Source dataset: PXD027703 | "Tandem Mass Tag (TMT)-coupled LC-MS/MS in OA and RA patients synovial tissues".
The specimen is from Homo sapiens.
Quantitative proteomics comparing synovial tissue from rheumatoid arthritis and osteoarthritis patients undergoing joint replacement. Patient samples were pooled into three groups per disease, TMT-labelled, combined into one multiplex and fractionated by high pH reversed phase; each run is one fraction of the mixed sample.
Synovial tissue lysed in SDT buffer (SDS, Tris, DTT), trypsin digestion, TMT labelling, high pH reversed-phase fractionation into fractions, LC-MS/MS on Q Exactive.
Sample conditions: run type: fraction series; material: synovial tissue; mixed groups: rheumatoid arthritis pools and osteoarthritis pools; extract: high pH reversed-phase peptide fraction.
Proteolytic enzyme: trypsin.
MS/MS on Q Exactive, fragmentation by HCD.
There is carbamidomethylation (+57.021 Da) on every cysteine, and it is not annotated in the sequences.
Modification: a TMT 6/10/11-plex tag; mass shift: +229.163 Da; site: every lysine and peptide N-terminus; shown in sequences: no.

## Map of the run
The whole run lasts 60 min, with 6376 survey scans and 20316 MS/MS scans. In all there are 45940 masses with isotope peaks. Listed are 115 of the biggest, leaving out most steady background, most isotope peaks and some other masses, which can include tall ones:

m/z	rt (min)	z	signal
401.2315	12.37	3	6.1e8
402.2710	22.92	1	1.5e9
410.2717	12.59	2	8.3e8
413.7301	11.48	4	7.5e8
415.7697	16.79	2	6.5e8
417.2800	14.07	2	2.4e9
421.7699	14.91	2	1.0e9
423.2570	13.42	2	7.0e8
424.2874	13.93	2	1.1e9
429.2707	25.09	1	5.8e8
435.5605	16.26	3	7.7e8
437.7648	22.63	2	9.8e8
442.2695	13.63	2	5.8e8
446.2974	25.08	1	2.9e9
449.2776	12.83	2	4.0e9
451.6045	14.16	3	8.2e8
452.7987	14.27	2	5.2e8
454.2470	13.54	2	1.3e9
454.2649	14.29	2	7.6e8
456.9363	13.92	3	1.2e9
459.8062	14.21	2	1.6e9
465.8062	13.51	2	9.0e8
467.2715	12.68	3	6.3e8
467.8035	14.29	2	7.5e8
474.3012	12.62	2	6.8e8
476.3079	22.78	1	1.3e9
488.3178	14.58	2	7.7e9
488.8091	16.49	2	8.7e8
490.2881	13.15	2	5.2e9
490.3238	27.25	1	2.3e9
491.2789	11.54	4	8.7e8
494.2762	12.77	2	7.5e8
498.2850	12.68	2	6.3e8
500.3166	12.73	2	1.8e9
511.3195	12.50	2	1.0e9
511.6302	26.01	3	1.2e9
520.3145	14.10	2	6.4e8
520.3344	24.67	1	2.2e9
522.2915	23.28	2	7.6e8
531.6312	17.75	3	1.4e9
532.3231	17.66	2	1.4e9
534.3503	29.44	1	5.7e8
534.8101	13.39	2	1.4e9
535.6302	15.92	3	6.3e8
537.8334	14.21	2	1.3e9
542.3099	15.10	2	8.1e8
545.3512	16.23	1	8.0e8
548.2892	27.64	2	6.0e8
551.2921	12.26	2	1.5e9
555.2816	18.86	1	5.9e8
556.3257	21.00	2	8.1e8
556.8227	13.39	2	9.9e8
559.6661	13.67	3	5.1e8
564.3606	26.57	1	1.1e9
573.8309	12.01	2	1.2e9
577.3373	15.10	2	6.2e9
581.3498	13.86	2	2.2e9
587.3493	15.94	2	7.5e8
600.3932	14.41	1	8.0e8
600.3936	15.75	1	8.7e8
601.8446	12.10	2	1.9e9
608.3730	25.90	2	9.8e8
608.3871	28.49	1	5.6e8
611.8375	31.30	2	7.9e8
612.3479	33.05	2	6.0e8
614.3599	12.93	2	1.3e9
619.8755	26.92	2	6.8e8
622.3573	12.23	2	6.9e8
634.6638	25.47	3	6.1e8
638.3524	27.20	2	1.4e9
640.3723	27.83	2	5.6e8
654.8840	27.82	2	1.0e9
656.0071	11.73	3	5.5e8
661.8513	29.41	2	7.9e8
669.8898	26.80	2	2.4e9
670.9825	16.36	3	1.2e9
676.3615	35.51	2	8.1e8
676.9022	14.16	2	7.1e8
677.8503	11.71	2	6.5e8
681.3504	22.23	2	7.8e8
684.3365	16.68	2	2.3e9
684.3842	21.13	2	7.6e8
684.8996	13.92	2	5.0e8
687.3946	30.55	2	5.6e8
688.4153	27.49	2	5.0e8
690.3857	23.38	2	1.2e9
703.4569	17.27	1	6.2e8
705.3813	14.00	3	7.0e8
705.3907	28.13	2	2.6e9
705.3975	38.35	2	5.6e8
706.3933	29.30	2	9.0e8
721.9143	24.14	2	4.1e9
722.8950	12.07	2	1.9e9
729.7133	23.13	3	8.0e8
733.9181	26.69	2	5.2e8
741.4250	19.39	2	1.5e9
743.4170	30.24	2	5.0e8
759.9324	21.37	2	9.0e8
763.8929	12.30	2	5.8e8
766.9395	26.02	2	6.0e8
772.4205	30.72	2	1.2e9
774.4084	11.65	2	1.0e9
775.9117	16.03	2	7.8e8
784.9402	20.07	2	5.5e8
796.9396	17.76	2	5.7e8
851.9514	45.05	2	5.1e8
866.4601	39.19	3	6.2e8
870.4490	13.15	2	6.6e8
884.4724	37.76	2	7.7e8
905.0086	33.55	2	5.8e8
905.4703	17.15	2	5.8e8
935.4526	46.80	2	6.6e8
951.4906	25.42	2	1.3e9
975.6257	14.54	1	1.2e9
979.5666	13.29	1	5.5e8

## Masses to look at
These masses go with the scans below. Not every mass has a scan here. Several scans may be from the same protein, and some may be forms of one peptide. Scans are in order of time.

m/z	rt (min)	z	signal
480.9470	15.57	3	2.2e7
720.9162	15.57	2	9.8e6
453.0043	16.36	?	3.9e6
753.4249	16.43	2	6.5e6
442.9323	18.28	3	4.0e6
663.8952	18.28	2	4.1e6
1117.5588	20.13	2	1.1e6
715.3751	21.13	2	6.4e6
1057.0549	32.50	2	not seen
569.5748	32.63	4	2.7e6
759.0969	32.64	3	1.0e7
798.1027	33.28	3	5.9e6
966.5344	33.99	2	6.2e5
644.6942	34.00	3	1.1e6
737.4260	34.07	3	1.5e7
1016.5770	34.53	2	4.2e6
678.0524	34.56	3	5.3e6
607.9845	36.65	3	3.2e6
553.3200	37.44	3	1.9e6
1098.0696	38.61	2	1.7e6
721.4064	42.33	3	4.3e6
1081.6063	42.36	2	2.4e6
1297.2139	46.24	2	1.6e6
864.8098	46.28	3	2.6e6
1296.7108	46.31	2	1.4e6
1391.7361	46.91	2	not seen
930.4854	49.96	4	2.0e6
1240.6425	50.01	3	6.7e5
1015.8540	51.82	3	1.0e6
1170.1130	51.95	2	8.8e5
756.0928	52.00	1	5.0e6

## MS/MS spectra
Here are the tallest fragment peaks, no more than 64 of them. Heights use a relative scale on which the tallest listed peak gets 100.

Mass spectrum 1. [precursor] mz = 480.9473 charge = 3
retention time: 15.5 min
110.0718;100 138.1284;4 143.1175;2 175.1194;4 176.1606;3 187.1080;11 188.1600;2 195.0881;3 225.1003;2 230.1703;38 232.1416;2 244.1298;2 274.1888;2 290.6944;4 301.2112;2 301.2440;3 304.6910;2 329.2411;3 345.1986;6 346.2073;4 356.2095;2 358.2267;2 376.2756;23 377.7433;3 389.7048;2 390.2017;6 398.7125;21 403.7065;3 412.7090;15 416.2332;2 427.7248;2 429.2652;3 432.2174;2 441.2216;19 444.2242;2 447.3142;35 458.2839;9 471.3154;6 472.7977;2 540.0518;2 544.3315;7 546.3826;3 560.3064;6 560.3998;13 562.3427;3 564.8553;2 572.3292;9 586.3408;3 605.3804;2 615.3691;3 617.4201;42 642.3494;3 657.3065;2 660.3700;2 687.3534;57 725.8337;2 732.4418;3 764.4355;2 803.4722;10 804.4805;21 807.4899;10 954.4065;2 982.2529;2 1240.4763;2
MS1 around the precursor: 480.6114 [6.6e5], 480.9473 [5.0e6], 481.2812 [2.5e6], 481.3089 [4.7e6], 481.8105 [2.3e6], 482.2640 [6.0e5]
Top hit: VENDHGIAK (99%)
Fragment matches:
imm H	110.0718
internal-HG	195.0881
cleaved tag	230.1703
a1	301.2440
b1	329.2411
y1	376.2756
y5++	377.7433
b5-H2O++	403.7065
b5++	412.7090
b6-H2O++	432.2174
b6++	441.2216
y2	447.3142
b2	458.2839
a3	544.3315
y3	560.3998
b3	572.3292
y4	617.4201
b4	687.3534

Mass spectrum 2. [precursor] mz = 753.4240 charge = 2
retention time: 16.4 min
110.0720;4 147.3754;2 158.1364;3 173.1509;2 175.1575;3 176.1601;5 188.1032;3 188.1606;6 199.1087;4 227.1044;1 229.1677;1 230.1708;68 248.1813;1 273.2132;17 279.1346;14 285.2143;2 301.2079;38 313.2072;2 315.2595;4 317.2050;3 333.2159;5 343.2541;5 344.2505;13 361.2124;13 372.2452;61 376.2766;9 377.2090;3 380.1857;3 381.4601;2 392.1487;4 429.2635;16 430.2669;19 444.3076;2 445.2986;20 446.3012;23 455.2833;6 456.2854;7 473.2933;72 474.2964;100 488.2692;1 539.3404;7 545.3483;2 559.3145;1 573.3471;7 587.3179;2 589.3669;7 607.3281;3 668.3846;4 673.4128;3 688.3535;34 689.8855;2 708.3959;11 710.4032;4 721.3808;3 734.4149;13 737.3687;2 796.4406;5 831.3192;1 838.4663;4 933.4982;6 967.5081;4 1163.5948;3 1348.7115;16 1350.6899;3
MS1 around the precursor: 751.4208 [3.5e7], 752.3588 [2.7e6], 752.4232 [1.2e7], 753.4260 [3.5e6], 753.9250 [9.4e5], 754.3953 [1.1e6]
Top hit: LTEHQEYK (90%)
Fragment matches:
imm H	110.0720
cleaved tag	230.1708
a1	315.2595
b1	343.2541
y1	376.2766
b2	444.3076
y2	539.3404
a3	545.3483
b3	573.3471
y3	668.3846
b4	710.4032
y4	796.4406
b5	838.4663
y5	933.4982
b6	967.5081
y7	1163.5948

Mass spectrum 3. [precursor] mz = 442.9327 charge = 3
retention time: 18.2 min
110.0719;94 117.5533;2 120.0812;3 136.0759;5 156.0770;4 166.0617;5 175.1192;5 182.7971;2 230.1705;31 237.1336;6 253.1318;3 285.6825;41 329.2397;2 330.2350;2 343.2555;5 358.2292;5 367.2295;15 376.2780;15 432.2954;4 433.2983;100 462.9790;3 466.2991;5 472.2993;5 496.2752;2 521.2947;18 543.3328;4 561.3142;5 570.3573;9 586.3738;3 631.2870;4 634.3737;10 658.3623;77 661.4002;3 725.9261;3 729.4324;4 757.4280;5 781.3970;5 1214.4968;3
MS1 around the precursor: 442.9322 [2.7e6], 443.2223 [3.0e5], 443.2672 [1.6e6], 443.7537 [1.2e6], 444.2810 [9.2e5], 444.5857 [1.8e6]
Top hit: LEADVHGK (99%)
Fragment matches:
imm H	110.0719
cleaved tag	230.1705
internal-VH	237.1336
y3++	285.6825
b1	343.2555
y1	376.2780
y2	433.2983
b2	472.2993
b3	543.3328
y3	570.3573
b4	658.3623
a5	729.4324
b5	757.4280

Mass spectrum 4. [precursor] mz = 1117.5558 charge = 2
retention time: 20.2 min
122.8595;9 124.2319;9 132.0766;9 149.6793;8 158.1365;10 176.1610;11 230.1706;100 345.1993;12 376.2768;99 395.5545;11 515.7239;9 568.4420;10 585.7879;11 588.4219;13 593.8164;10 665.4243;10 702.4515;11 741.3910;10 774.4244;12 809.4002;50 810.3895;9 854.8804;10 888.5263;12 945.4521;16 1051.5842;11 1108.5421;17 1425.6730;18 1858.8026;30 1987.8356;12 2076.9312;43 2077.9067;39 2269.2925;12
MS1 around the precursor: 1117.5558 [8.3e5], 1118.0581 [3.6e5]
Top hit: DKGEYVCDCGTDK (99%)
Fragment matches:
cleaved tag	230.1706
b1	345.1993
y1	376.2768
b2	702.4515
y5	809.4002
b4	888.5263
y12++	945.4521
b5	1051.5842
p-H2O++	1108.5421
b12	1858.8026

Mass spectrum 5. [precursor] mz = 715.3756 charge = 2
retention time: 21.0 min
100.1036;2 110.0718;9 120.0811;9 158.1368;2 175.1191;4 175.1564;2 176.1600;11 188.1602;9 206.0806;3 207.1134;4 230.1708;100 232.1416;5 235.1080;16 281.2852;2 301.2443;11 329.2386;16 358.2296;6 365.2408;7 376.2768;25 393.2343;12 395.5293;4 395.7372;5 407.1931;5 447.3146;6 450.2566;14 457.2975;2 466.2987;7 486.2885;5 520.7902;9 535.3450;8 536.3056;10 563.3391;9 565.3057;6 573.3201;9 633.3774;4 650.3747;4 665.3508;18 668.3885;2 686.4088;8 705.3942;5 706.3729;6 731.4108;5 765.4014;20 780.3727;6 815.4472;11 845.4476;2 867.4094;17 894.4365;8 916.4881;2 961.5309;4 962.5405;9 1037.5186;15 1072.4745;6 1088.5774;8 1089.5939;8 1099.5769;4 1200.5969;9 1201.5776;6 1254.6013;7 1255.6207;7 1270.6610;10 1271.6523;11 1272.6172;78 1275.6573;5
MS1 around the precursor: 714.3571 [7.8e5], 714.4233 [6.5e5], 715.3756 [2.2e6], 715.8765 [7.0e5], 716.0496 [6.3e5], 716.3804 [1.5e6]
Top hit: YGISDECK (99%)
Fragment matches:
cleaved tag	230.1708
a1	365.2408
y1	376.2768
b1	393.2343
b2	450.2566
a3	535.3450
y2	536.3056
b3	563.3391
b4	650.3747
y3	665.3508
p-H2O++	706.3729
b5	765.4014
y4	780.3727
y5	867.4094
b6	894.4365
y7	1037.5186

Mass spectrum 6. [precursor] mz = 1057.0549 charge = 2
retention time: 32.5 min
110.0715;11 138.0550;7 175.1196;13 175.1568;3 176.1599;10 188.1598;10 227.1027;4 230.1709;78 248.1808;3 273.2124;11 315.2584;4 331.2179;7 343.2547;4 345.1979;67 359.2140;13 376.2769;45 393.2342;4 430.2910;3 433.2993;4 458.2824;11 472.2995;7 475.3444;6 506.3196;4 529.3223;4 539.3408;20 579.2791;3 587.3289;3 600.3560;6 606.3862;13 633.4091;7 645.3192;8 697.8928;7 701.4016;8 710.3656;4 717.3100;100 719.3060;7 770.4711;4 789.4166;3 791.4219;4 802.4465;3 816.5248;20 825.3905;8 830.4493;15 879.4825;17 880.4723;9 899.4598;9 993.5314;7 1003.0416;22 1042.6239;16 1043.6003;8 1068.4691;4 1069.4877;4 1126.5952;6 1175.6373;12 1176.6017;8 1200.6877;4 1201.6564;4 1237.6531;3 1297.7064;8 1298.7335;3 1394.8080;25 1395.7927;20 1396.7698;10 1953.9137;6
Top hit: DPCDPPGTPEPIMVK picked at isotope +2 (99%)
Fragment matches:
cleaved tag	230.1709
b1	345.1979
y1	376.2769
y2	475.3444
internal-PPGTPE	579.2791
y3	606.3862
b4	717.3100
y5	816.5248
y7	1042.6239
b8	1069.4877
y9	1200.6877
y11	1394.8080

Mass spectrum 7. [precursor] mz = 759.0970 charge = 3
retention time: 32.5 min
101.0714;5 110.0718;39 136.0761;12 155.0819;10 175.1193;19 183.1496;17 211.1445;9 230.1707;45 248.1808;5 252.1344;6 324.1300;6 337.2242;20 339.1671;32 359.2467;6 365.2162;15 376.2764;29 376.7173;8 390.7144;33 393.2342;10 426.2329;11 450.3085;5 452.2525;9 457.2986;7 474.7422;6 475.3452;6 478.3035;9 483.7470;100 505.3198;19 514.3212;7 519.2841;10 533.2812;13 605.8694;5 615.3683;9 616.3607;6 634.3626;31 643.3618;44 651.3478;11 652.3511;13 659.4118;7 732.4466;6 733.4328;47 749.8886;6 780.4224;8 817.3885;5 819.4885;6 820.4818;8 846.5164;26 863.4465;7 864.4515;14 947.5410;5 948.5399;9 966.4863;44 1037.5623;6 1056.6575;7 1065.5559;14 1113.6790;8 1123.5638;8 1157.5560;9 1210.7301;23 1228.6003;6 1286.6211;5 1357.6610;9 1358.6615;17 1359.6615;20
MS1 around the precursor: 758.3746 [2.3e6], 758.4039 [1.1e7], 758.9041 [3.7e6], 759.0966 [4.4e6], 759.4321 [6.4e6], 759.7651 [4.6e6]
Top hit: AGVGEHADVPGPIIVEEK (99%)
Fragment matches:
imm H	110.0718
internal-PG	155.0819
internal-PI-CO	183.1496
internal-PI	211.1445
cleaved tag	230.1707
internal-PGP	252.1344
internal-GEH	324.1300
y1-NH3	359.2467
y1	376.2764
b6++	390.7144
b7++	426.2329
b3	457.2986
b8-H2O++	474.7422
internal-PGPII	478.3035
b8++	483.7470
y2	505.3198
b4	514.3212
b9++	533.2812
y9++	605.8694
a5	615.3683
y3	634.3626
b5	643.3618
y4	733.4328
b6	780.4224
y5	846.5164
b8	966.4863
a9	1037.5623
y7	1056.6575
b9	1065.5559
y8	1113.6790
y9	1210.7301

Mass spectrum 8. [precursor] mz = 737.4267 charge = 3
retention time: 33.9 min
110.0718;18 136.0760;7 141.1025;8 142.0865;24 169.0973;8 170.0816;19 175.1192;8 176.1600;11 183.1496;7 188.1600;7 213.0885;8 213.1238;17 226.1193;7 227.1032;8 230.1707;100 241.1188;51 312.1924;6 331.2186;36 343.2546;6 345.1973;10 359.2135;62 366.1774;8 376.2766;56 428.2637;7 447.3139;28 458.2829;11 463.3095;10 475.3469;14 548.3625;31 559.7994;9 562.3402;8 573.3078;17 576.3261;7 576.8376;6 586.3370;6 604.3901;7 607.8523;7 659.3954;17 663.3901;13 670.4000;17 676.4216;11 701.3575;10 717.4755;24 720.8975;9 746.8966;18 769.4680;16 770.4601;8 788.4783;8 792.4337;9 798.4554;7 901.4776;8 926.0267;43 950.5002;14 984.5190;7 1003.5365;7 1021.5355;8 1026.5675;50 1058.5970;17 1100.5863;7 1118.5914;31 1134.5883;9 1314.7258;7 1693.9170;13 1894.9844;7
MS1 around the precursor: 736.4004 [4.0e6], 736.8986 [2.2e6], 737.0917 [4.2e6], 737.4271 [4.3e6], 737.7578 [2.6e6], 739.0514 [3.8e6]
Top hit: EPITVPERPEDLEVK picked at isotope +1 (99%)
Fragment matches:
cleaved tag	230.1707
internal-PIT	312.1924
a1	331.2186
b1	359.2135
y1	376.2766
y2	475.3469
y3	604.3901
y8++	607.8523
b4	670.4000
y4	717.4755
y10++	720.8975
b11++	746.8966
b5	769.4680
y14++	926.0267
y7	1058.5970

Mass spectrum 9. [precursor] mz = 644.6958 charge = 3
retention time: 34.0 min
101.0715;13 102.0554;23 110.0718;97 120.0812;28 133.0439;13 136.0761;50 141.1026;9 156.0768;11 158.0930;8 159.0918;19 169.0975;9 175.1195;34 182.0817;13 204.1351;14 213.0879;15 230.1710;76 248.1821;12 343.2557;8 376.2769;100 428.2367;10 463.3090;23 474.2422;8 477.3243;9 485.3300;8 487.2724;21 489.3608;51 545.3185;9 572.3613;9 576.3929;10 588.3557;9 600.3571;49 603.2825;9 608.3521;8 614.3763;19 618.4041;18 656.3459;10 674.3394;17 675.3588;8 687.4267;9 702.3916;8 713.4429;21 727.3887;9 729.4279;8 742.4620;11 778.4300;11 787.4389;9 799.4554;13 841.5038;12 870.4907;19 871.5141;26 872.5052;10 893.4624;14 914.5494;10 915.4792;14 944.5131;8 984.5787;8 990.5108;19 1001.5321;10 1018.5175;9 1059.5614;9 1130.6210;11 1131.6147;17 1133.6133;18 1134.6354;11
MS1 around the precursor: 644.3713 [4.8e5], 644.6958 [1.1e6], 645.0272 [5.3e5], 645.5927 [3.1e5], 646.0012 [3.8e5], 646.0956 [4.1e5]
Top hit: GEALLQTPDCEIK (90%)
Fragment matches:
imm Q	101.0715
imm E	102.0554
imm C(cam)	133.0439
cleaved tag	230.1710
y1	376.2769
b3	487.2724
y2	489.3608
a4	572.3613
b4	600.3571
y3	618.4041
b5	713.4429
y4	778.4300
b6	841.5038
y5	893.4624
y6	990.5108

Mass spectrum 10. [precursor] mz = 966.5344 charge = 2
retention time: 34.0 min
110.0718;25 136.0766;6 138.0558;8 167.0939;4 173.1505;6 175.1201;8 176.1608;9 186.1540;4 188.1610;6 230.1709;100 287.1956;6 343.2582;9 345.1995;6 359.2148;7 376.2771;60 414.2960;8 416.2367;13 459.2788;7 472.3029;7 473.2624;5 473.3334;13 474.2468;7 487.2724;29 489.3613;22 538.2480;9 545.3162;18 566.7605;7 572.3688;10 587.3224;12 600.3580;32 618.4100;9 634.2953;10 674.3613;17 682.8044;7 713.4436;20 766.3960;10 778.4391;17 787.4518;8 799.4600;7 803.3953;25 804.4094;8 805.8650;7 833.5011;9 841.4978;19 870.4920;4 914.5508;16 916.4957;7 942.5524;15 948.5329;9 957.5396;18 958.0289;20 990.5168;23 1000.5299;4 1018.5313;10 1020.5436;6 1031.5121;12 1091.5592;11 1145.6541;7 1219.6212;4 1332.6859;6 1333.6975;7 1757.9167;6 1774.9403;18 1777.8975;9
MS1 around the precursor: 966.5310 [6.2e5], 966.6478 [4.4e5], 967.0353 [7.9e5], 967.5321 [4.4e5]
The same neutral mass as scan 9, at another charge and at about the same time. Recurring here: scan 9's b4, b5, b6, y1, y2, y3, y4 and y6.
Top hit: GEALLQTPDCEIK (99%)
Fragment matches:
cleaved tag	230.1709
b1	287.1956
y1	376.2771
b2	416.2367
a3	459.2788
b3	487.2724
y2	489.3613
b4	600.3580
y3	618.4100
b5	713.4436
y4	778.4391
b6	841.4978
a7	914.5508
b7	942.5524
p-H2O++	957.5396
p-NH3++	958.0289
y6	990.5168
y7	1091.5592
y8	1219.6212

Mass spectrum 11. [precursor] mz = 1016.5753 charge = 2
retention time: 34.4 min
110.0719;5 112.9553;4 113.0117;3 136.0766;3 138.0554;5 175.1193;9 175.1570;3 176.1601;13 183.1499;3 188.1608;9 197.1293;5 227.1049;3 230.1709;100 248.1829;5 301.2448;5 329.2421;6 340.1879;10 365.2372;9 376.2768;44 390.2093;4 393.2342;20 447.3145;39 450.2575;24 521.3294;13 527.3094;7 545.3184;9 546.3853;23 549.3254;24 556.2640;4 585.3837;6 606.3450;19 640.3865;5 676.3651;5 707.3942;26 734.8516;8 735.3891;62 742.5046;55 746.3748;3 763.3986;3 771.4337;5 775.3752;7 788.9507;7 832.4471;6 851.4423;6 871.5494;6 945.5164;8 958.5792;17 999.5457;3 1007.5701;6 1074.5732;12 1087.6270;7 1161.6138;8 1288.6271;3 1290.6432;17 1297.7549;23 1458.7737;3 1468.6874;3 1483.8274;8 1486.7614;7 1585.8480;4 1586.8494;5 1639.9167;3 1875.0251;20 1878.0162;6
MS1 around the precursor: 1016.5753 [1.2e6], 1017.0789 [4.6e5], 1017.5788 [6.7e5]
Top hit: YGVGEPLESEPVVAK (99%)
Fragment matches:
imm Y	136.0766
internal-PV	197.1293
internal-EP	227.1049
cleaved tag	230.1709
internal-EPL	340.1879
a1	365.2372
y1	376.2768
b1	393.2342
y2	447.3145
b2	450.2575
a3	521.3294
y3	546.3853
b3	549.3254
internal-PLESE	556.2640
b4	606.3450
y10-H2O++	640.3865
a5	707.3942
b5	735.3891
y5	742.5046
b6	832.4471
y6	871.5494
b7	945.5164
y7	958.5792
p-H2O++	1007.5701
b8	1074.5732
y8	1087.6270
b9	1161.6138
b10	1290.6432
y10	1297.7549
a12	1458.7737
y12	1483.8274
b12	1486.7614
b13	1585.8480
b13 iso1	1586.8494
y14	1639.9167

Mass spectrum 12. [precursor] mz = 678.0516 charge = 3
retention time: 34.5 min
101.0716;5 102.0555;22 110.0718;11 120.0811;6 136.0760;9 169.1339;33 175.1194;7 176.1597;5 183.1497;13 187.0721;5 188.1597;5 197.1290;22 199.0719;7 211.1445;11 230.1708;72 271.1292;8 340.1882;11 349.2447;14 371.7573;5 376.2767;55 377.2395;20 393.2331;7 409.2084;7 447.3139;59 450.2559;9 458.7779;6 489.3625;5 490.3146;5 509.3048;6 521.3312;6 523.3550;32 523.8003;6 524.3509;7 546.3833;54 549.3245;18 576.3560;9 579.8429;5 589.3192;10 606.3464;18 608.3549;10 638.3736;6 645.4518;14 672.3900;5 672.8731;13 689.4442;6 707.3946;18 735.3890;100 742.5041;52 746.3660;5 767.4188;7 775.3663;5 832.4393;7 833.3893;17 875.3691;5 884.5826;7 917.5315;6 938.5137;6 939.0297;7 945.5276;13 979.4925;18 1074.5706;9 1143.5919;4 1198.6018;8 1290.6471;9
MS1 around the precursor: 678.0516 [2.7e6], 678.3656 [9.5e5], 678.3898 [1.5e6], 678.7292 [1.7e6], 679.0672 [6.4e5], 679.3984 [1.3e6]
Same neutral mass as scan 11, at another charge and at about the same time. Shared peaks include that scan's b6, b7, b8, b10, y1, y2, y3 and y5.
Top hit: YGVGEPLESEPVVAK (99%)
Fragment matches:
imm E	102.0555
imm Y	136.0760
internal-PV-CO	169.1339
internal-PL-CO	183.1497
internal-GE	187.0721
internal-PV	197.1290
internal-PL	211.1445
cleaved tag	230.1708
internal-EPL	340.1882
y5++	371.7573
y1	376.2767
b1	393.2331
y2	447.3139
b2	450.2559
a3	521.3312
y3	546.3833
b3	549.3245
b4	606.3464
y4	645.4518
a5	707.3946
b5	735.3890
y5	742.5041
b6	832.4393
a7	917.5315
b7	945.5276
b8	1074.5706
b9-H2O	1143.5919
b10	1290.6471

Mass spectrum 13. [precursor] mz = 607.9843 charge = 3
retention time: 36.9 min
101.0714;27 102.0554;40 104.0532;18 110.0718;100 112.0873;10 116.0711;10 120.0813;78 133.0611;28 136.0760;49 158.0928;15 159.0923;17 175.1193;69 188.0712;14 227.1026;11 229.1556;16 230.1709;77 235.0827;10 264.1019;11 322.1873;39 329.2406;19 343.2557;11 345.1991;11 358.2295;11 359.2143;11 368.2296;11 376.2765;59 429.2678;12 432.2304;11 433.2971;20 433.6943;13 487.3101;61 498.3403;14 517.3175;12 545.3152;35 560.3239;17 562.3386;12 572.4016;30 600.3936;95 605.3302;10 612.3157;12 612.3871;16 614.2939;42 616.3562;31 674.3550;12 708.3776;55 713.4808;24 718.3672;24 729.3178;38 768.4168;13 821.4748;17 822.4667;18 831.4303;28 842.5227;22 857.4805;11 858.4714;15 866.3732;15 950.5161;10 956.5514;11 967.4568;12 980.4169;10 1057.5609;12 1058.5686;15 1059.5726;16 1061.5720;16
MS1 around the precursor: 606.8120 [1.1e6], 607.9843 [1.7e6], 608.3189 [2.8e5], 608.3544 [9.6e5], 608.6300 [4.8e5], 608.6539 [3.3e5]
Top hit: VTGLIENHDYEFR (99%)
Fragment matches:
imm E	102.0554
imm H	110.0718
imm R-NH3	112.0873
imm F	120.0813
imm Y	136.0760
y1-NH3	158.0928
y1	175.1193
cleaved tag	230.1709
y2	322.1873
b1	329.2406
y6++	433.6943
b3	487.3101
a4	572.4016
b4	600.3936
y4	614.2939
b5	713.4808
y5	729.3178
b6	842.5227
y6	866.3732
b7	956.5514
y7	980.4169

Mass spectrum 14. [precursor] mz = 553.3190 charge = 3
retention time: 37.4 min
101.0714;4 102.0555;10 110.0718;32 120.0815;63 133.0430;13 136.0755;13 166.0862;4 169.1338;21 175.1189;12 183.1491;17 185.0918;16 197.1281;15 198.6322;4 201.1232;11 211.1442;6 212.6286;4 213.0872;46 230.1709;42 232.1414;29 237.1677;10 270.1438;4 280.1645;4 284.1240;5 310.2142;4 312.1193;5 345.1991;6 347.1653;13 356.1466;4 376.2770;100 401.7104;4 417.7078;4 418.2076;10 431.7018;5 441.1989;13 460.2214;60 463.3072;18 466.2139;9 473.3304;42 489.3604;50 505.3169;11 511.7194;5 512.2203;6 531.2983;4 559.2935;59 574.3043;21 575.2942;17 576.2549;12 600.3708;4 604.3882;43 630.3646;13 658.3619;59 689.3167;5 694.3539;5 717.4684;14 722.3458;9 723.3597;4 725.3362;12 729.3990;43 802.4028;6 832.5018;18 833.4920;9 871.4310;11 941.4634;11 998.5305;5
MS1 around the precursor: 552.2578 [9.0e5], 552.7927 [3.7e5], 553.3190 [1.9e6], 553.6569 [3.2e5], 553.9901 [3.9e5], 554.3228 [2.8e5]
Top hit: DDVVAPDLDLK (99%)
Fragment matches:
internal-PD-CO	185.0918
internal-PD	213.0872
cleaved tag	230.1709
internal-APD	284.1240
b1	345.1991
y1	376.2770
internal-PDLD	441.1989
b2	460.2214
y2	489.3604
a3	531.2983
b3	559.2935
y3	604.3882
a4	630.3646
b4	658.3619
y4	717.4684
b5	729.3990
y5	832.5018

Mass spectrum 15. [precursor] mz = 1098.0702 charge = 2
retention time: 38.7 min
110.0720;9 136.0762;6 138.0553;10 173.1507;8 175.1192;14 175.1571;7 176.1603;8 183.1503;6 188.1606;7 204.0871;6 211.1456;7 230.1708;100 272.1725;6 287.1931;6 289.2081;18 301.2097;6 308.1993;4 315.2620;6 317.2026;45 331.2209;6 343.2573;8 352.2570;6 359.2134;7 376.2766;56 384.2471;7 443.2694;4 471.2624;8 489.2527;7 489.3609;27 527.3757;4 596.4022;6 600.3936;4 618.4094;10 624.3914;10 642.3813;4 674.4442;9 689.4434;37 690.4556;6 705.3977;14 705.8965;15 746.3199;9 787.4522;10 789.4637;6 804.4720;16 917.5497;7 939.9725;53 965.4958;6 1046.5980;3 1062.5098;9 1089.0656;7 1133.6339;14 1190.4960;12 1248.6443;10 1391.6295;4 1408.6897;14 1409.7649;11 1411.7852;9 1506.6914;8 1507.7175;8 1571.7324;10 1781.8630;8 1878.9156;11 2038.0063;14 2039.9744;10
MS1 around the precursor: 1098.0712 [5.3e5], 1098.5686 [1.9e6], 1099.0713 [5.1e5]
Top hit: EGETATFVCELSHEK (45%)
Fragment matches:
imm H	110.0720
cleaved tag	230.1708
a1	331.2209
b1	359.2134
y1	376.2766
y3	642.3813
b7	965.4958
p-H2O++	1089.0656

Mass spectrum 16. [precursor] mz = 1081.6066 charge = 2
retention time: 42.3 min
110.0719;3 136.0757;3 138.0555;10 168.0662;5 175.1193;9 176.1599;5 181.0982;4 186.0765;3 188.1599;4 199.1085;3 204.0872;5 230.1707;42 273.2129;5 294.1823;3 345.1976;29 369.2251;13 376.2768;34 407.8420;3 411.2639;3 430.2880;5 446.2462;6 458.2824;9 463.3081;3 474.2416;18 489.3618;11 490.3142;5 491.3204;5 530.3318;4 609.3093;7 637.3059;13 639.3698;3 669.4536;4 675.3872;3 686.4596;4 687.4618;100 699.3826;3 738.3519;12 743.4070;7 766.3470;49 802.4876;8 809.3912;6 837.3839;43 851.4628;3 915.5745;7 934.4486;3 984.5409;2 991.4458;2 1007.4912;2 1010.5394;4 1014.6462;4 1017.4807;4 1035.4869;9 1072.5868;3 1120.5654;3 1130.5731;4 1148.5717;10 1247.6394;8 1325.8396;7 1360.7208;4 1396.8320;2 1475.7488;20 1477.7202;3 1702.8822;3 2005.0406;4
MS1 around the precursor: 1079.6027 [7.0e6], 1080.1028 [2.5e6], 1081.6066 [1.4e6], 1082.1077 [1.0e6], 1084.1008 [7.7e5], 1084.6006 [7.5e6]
Top hit: DEYEAPTIVLDPTIK (99%)
Fragment matches:
imm Y	136.0757
internal-PT-H2O	181.0982
internal-PT	199.1085
cleaved tag	230.1707
b1	345.1976
y1	376.2768
internal-PTIV	411.2639
a2	446.2462
b2	474.2416
y2	489.3618
a3	609.3093
b3	637.3059
internal-PTIVLD	639.3698
y4-H2O	669.4536
y4	687.4618
a4	738.3519
b4	766.3470
y5	802.4876
a5	809.3912
b5	837.3839
y6	915.5745
a7	1007.4912
y7	1014.6462
b7-H2O	1017.4807
b7	1035.4869
b8	1148.5717
b9	1247.6394
y10	1325.8396
b10	1360.7208
b11	1475.7488

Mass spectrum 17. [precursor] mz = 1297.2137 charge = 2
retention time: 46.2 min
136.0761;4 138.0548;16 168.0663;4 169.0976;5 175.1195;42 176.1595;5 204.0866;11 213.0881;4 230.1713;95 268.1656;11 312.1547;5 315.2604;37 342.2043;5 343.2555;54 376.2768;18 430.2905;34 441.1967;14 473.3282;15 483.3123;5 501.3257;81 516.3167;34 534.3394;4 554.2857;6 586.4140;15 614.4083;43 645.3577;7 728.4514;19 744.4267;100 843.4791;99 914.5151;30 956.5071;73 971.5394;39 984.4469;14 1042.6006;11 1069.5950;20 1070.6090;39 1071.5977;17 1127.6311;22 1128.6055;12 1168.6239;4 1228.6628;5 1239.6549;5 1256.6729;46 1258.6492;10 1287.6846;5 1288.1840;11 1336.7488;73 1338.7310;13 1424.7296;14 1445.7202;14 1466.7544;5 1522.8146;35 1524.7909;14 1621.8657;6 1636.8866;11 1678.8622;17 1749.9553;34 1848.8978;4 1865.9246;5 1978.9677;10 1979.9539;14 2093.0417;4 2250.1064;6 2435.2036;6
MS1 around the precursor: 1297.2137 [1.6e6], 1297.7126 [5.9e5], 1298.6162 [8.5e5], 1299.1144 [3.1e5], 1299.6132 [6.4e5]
Top hit: ISAINDAGVGEPAVIPDVEIVER picked at isotope +1 (99%)
Fragment matches:
internal-PA	169.0976
y1	175.1195
internal-PD	213.0881
cleaved tag	230.1713
internal-PAV	268.1656
internal-PDV	312.1547
a1	315.2604
internal-VEI	342.2043
b1	343.2555
b2	430.2905
internal-PDVE	441.1967
a3	473.3282
b3-H2O	483.3123
b3	501.3257
y4	516.3167
internal-PDVEI	554.2857
a4	586.4140
b4	614.4083
y5	645.3577
b5	728.4514
y6	744.4267
b6	843.4791
b7	914.5151
y8	956.5071
b8	971.5394
y9	1069.5950
b9	1070.6090
b10	1127.6311
b11-NH3	1239.6549
b11	1256.6729
y12	1336.7488
y14	1522.8146
y17	1749.9553

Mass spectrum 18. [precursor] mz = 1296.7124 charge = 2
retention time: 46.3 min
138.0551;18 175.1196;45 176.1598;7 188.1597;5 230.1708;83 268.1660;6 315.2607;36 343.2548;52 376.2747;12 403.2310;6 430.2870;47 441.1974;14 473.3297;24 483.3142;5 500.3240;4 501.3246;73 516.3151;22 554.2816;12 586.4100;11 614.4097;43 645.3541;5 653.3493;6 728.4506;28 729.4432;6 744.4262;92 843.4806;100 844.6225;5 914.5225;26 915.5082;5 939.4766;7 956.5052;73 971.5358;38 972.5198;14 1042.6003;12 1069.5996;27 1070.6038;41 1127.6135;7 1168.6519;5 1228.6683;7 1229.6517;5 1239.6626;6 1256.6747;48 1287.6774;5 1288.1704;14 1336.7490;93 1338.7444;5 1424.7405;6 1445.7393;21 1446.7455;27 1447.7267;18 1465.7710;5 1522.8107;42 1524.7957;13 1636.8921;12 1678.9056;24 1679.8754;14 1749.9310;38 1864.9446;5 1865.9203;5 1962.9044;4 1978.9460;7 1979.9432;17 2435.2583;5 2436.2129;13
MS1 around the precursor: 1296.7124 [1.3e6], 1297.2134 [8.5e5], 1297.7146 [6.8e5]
Top hit: ISAINDAGVGEPAVIPDVEIVER (99%)
Fragment matches:
y1	175.1196
cleaved tag	230.1708
internal-PAV	268.1660
a1	315.2607
b1	343.2548
y3	403.2310
b2	430.2870
internal-PDVE	441.1974
a3	473.3297
b3-H2O	483.3142
b3	501.3246
y4	516.3151
internal-PDVEI	554.2816
a4	586.4100
b4	614.4097
y5	645.3541
internal-PDVEIV	653.3493
b5	728.4506
y6	744.4262
b6	843.4806
b7	914.5225
y8-NH3	939.4766
y8	956.5052
b8	971.5358
y9	1069.5996
b9	1070.6038
b10	1127.6135
y10	1168.6519
a11	1228.6683
b11	1256.6747
y12	1336.7490
b13	1424.7405
y13	1465.7710
y14	1522.8107
b15	1636.8921
y16	1678.9056
y17	1749.9310
y18	1864.9446

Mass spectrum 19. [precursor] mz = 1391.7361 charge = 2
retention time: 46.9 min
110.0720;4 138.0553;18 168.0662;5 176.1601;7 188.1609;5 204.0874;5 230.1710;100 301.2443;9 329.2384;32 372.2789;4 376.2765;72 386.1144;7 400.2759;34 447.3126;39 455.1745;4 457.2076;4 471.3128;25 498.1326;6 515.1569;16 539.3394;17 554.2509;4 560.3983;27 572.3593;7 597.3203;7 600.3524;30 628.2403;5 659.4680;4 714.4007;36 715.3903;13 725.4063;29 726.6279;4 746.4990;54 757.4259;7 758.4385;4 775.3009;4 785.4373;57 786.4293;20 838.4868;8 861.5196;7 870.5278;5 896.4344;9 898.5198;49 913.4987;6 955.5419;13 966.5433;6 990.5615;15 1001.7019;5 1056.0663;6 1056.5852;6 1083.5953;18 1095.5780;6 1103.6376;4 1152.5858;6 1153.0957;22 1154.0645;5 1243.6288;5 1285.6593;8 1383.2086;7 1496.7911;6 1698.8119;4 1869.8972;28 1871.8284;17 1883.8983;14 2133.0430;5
Top hit: VAAENAIGQSDYTEIEDSVLAK picked at isotope +1 (99%)
Fragment matches:
cleaved tag	230.1710
a1	301.2443
b1	329.2384
a2	372.2789
y1	376.2765
b2	400.2759
y2	447.3126
b3	471.3128
y3	560.3983
a4	572.3593
b4	600.3524
y4	659.4680
b5	714.4007
y5	746.4990
b6	785.4373
y6	861.5196
a7	870.5278
b7	898.5198
b8	955.5419
y7	990.5615
b9	1083.5953
y8	1103.6376
b11	1285.6593
y11	1496.7911

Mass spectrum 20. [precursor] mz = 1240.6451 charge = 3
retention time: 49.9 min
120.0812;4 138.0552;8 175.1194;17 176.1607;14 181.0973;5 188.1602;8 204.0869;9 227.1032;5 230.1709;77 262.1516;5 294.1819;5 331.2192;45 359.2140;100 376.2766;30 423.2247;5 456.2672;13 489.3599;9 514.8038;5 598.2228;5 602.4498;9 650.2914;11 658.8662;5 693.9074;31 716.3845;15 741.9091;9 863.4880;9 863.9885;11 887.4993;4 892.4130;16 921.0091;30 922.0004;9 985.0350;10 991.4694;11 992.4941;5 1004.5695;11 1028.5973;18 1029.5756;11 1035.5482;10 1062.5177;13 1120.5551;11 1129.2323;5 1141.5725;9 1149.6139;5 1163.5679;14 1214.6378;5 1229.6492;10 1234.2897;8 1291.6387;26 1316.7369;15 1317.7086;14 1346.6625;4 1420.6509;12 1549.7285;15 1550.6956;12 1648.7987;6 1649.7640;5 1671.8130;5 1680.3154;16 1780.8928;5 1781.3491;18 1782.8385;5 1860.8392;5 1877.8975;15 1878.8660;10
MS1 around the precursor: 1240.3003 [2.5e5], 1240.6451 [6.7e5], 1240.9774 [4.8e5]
Top hit: EPPVEFTKPLEDQTVEEGATAVLECEVSR picked at isotope +2 (99%)
Fragment matches:
imm F	120.0812
y1	175.1194
cleaved tag	230.1709
y2	262.1516
internal-PPV	294.1819
a1	331.2192
b1	359.2140
internal-PPVE	423.2247
b2	456.2672
y5	650.2914
b8++	693.9074
b11++	863.4880
b11++ iso1	863.9885
y7	892.4130
b12++	921.0091
b13++	985.0350
y8	991.4694
b14++	1035.5482
y9	1062.5177
b16++	1149.6139
y10	1163.5679
p-NH3+++	1234.2897
y12	1291.6387
y13	1420.6509
y14	1549.7285
y15	1648.7987
y28-NH3++	1671.8130
y28++	1680.3154
y17-NH3	1860.8392
y17	1877.8975

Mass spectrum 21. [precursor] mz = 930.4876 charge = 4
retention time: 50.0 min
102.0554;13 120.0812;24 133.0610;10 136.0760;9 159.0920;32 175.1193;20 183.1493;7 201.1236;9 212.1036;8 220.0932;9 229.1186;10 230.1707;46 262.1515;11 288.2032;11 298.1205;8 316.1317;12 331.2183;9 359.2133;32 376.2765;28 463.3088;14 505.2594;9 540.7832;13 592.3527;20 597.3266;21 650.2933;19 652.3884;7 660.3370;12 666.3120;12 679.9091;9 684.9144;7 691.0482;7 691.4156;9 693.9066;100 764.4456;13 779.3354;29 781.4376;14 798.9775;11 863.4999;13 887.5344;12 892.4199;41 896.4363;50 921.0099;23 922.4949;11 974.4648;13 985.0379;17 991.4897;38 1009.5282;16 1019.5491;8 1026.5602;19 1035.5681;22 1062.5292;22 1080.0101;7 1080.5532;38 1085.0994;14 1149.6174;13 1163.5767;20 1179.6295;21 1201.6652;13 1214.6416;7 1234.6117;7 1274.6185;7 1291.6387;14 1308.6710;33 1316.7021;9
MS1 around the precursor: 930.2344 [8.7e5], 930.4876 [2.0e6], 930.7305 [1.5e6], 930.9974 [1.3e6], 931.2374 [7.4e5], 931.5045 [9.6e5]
Top hit: EPPVEFTKPLEDQTVEEGATAVLECEVSR picked at isotope +1 (99%)
Fragment matches:
imm E	102.0554
imm F	120.0812
y1	175.1193
internal-TV	201.1236
internal-VE	229.1186
cleaved tag	230.1707
y2	262.1515
a1	331.2183
b1	359.2133
y5	650.2933
b4	652.3884
b8++	693.9066
y6	779.3354
b5	781.4376
b10++	798.9775
b11++	863.4999
y7	892.4199
b12++	921.0099
y8-NH3	974.4648
b13++	985.0379
y8	991.4897
b14-H2O++	1026.5602
b14++	1035.5681
y9	1062.5292
b15++	1085.0994
b16++	1149.6174
y10	1163.5767
y11	1234.6117
y12-NH3	1274.6185
y12	1291.6387

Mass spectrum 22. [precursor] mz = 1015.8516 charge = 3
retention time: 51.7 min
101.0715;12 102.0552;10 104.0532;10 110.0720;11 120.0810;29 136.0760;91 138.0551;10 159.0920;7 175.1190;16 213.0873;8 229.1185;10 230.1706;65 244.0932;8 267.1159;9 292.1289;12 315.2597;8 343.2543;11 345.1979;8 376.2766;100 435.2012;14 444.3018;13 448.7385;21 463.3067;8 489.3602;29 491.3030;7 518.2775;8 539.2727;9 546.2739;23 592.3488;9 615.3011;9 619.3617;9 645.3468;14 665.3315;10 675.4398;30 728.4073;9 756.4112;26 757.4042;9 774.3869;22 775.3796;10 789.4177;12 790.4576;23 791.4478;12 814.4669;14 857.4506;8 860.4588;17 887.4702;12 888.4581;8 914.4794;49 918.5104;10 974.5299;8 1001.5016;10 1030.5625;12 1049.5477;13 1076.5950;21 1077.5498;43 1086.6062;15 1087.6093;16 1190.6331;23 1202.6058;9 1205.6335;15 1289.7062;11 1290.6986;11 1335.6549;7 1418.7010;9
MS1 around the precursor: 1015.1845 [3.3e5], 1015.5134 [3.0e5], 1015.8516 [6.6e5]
Top hit: DGGSPITGYLVEYQEEGTQDWIK picked at isotope +2 (98%)
Fragment matches:
imm Q	101.0715
imm E	102.0552
imm Y	136.0760
imm W	159.0920
internal-VE	229.1185
cleaved tag	230.1706
internal-QD	244.0932
internal-YQ	292.1289
b1	345.1979
y1	376.2766
y2	489.3602
a4	518.2775
b4	546.2739
y3	675.4398
b6	756.4112
y4	790.4576
b7	857.4506
b8	914.4794
a9	1049.5477
y7	1076.5950
b9	1077.5498
b10	1190.6331
y8	1205.6335
b11	1289.7062
b11 iso1	1290.6986

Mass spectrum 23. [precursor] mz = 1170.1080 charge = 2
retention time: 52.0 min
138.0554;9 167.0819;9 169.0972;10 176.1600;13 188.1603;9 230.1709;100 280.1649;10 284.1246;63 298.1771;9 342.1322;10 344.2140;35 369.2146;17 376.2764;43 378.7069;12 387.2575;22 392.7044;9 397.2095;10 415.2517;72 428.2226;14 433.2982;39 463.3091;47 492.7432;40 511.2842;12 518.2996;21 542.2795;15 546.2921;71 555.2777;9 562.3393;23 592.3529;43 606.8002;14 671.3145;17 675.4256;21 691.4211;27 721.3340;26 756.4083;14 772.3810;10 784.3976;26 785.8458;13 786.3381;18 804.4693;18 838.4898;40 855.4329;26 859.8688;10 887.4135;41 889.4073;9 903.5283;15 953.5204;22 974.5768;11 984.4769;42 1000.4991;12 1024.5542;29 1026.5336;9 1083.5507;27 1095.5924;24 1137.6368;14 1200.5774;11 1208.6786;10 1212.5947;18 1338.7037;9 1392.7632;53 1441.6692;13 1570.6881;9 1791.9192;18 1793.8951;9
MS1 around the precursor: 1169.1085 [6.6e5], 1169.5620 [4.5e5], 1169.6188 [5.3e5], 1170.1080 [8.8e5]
Top hit: NAMPEDIAEYAVEIEGK picked at isotope +2 (99%)
Fragment matches:
cleaved tag	230.1709
internal-PED	342.1322
b1	344.2140
y1	376.2764
a2	387.2575
b2	415.2517
y2	433.2982
a3	518.2996
b3	546.2921
y3	562.3393
y4	675.4256
b5	772.3810
y5	804.4693
b6	887.4135
y6	903.5283
y7	974.5768
b7	1000.4991
y8	1137.6368
b9	1200.5774
y14	1791.9192

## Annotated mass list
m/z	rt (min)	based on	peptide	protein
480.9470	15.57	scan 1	VENDHGIAK	TTN
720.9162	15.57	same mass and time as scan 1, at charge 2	VENDHGIAK	TTN
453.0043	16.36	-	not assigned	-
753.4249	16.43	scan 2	LTEHQEYK	TTN
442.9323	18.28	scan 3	LEADVHGK	TTN
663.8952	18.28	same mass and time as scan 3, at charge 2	LEADVHGK	TTN
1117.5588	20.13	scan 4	DKGEYVCDCGTDK	TTN
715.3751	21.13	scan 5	YGISDECK	TTN
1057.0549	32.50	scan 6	DPCDPPGTPEPIMVK picked at isotope +2	TTN
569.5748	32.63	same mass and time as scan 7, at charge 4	AGVGEHADVPGPIIVEEK	TTN
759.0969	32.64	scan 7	AGVGEHADVPGPIIVEEK	TTN
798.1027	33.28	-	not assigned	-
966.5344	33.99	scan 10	GEALLQTPDCEIK	TTN
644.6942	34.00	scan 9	GEALLQTPDCEIK	TTN
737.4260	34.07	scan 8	EPITVPERPEDLEVK picked at isotope +1	TTN
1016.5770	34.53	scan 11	YGVGEPLESEPVVAK	TTN
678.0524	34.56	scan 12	YGVGEPLESEPVVAK	TTN
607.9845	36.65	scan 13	VTGLIENHDYEFR	TTN
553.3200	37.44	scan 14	DDVVAPDLDLK	TTN
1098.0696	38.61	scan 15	EGETATFVCELSHEK (only a guess)	TTN, if the peptide is right
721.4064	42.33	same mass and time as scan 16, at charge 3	DEYEAPTIVLDPTIK	TTN
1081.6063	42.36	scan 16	DEYEAPTIVLDPTIK	TTN
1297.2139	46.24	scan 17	ISAINDAGVGEPAVIPDVEIVER picked at isotope +1	TTN
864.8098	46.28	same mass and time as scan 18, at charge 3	ISAINDAGVGEPAVIPDVEIVER	TTN
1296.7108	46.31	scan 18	ISAINDAGVGEPAVIPDVEIVER	TTN
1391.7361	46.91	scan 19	VAAENAIGQSDYTEIEDSVLAK picked at isotope +1	TTN
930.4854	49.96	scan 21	EPPVEFTKPLEDQTVEEGATAVLECEVSR picked at isotope +1	TTN
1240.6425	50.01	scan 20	EPPVEFTKPLEDQTVEEGATAVLECEVSR picked at isotope +2	TTN
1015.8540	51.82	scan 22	DGGSPITGYLVEYQEEGTQDWIK picked at isotope +2	TTN
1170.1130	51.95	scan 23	NAMPEDIAEYAVEIEGK picked at isotope +2	TTN
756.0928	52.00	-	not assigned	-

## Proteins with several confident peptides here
- Scans 1, 2, 3, 4, 5, 6, 7, 8, 9, 10, 11, 12, 13, 14, 16, 17, 18, 19, 20, 21, 22 and 23: 18 peptides of Titin (TTN, Q8WZ42). These scans cover residues 12295-12311, 12654-12666, 13070-13082, 13209-13237, 15084-15105, 15710-15718, 16506-16513, 17639-17653, 18363-18385, 20902-20912, 21298-21312, 21675-21697, 23644-23658, 23725-23737, 23846-23863, 24446-24460, 24572-24579 and 24912-24919 of its 34350 residues. Scan 15 may belong here too.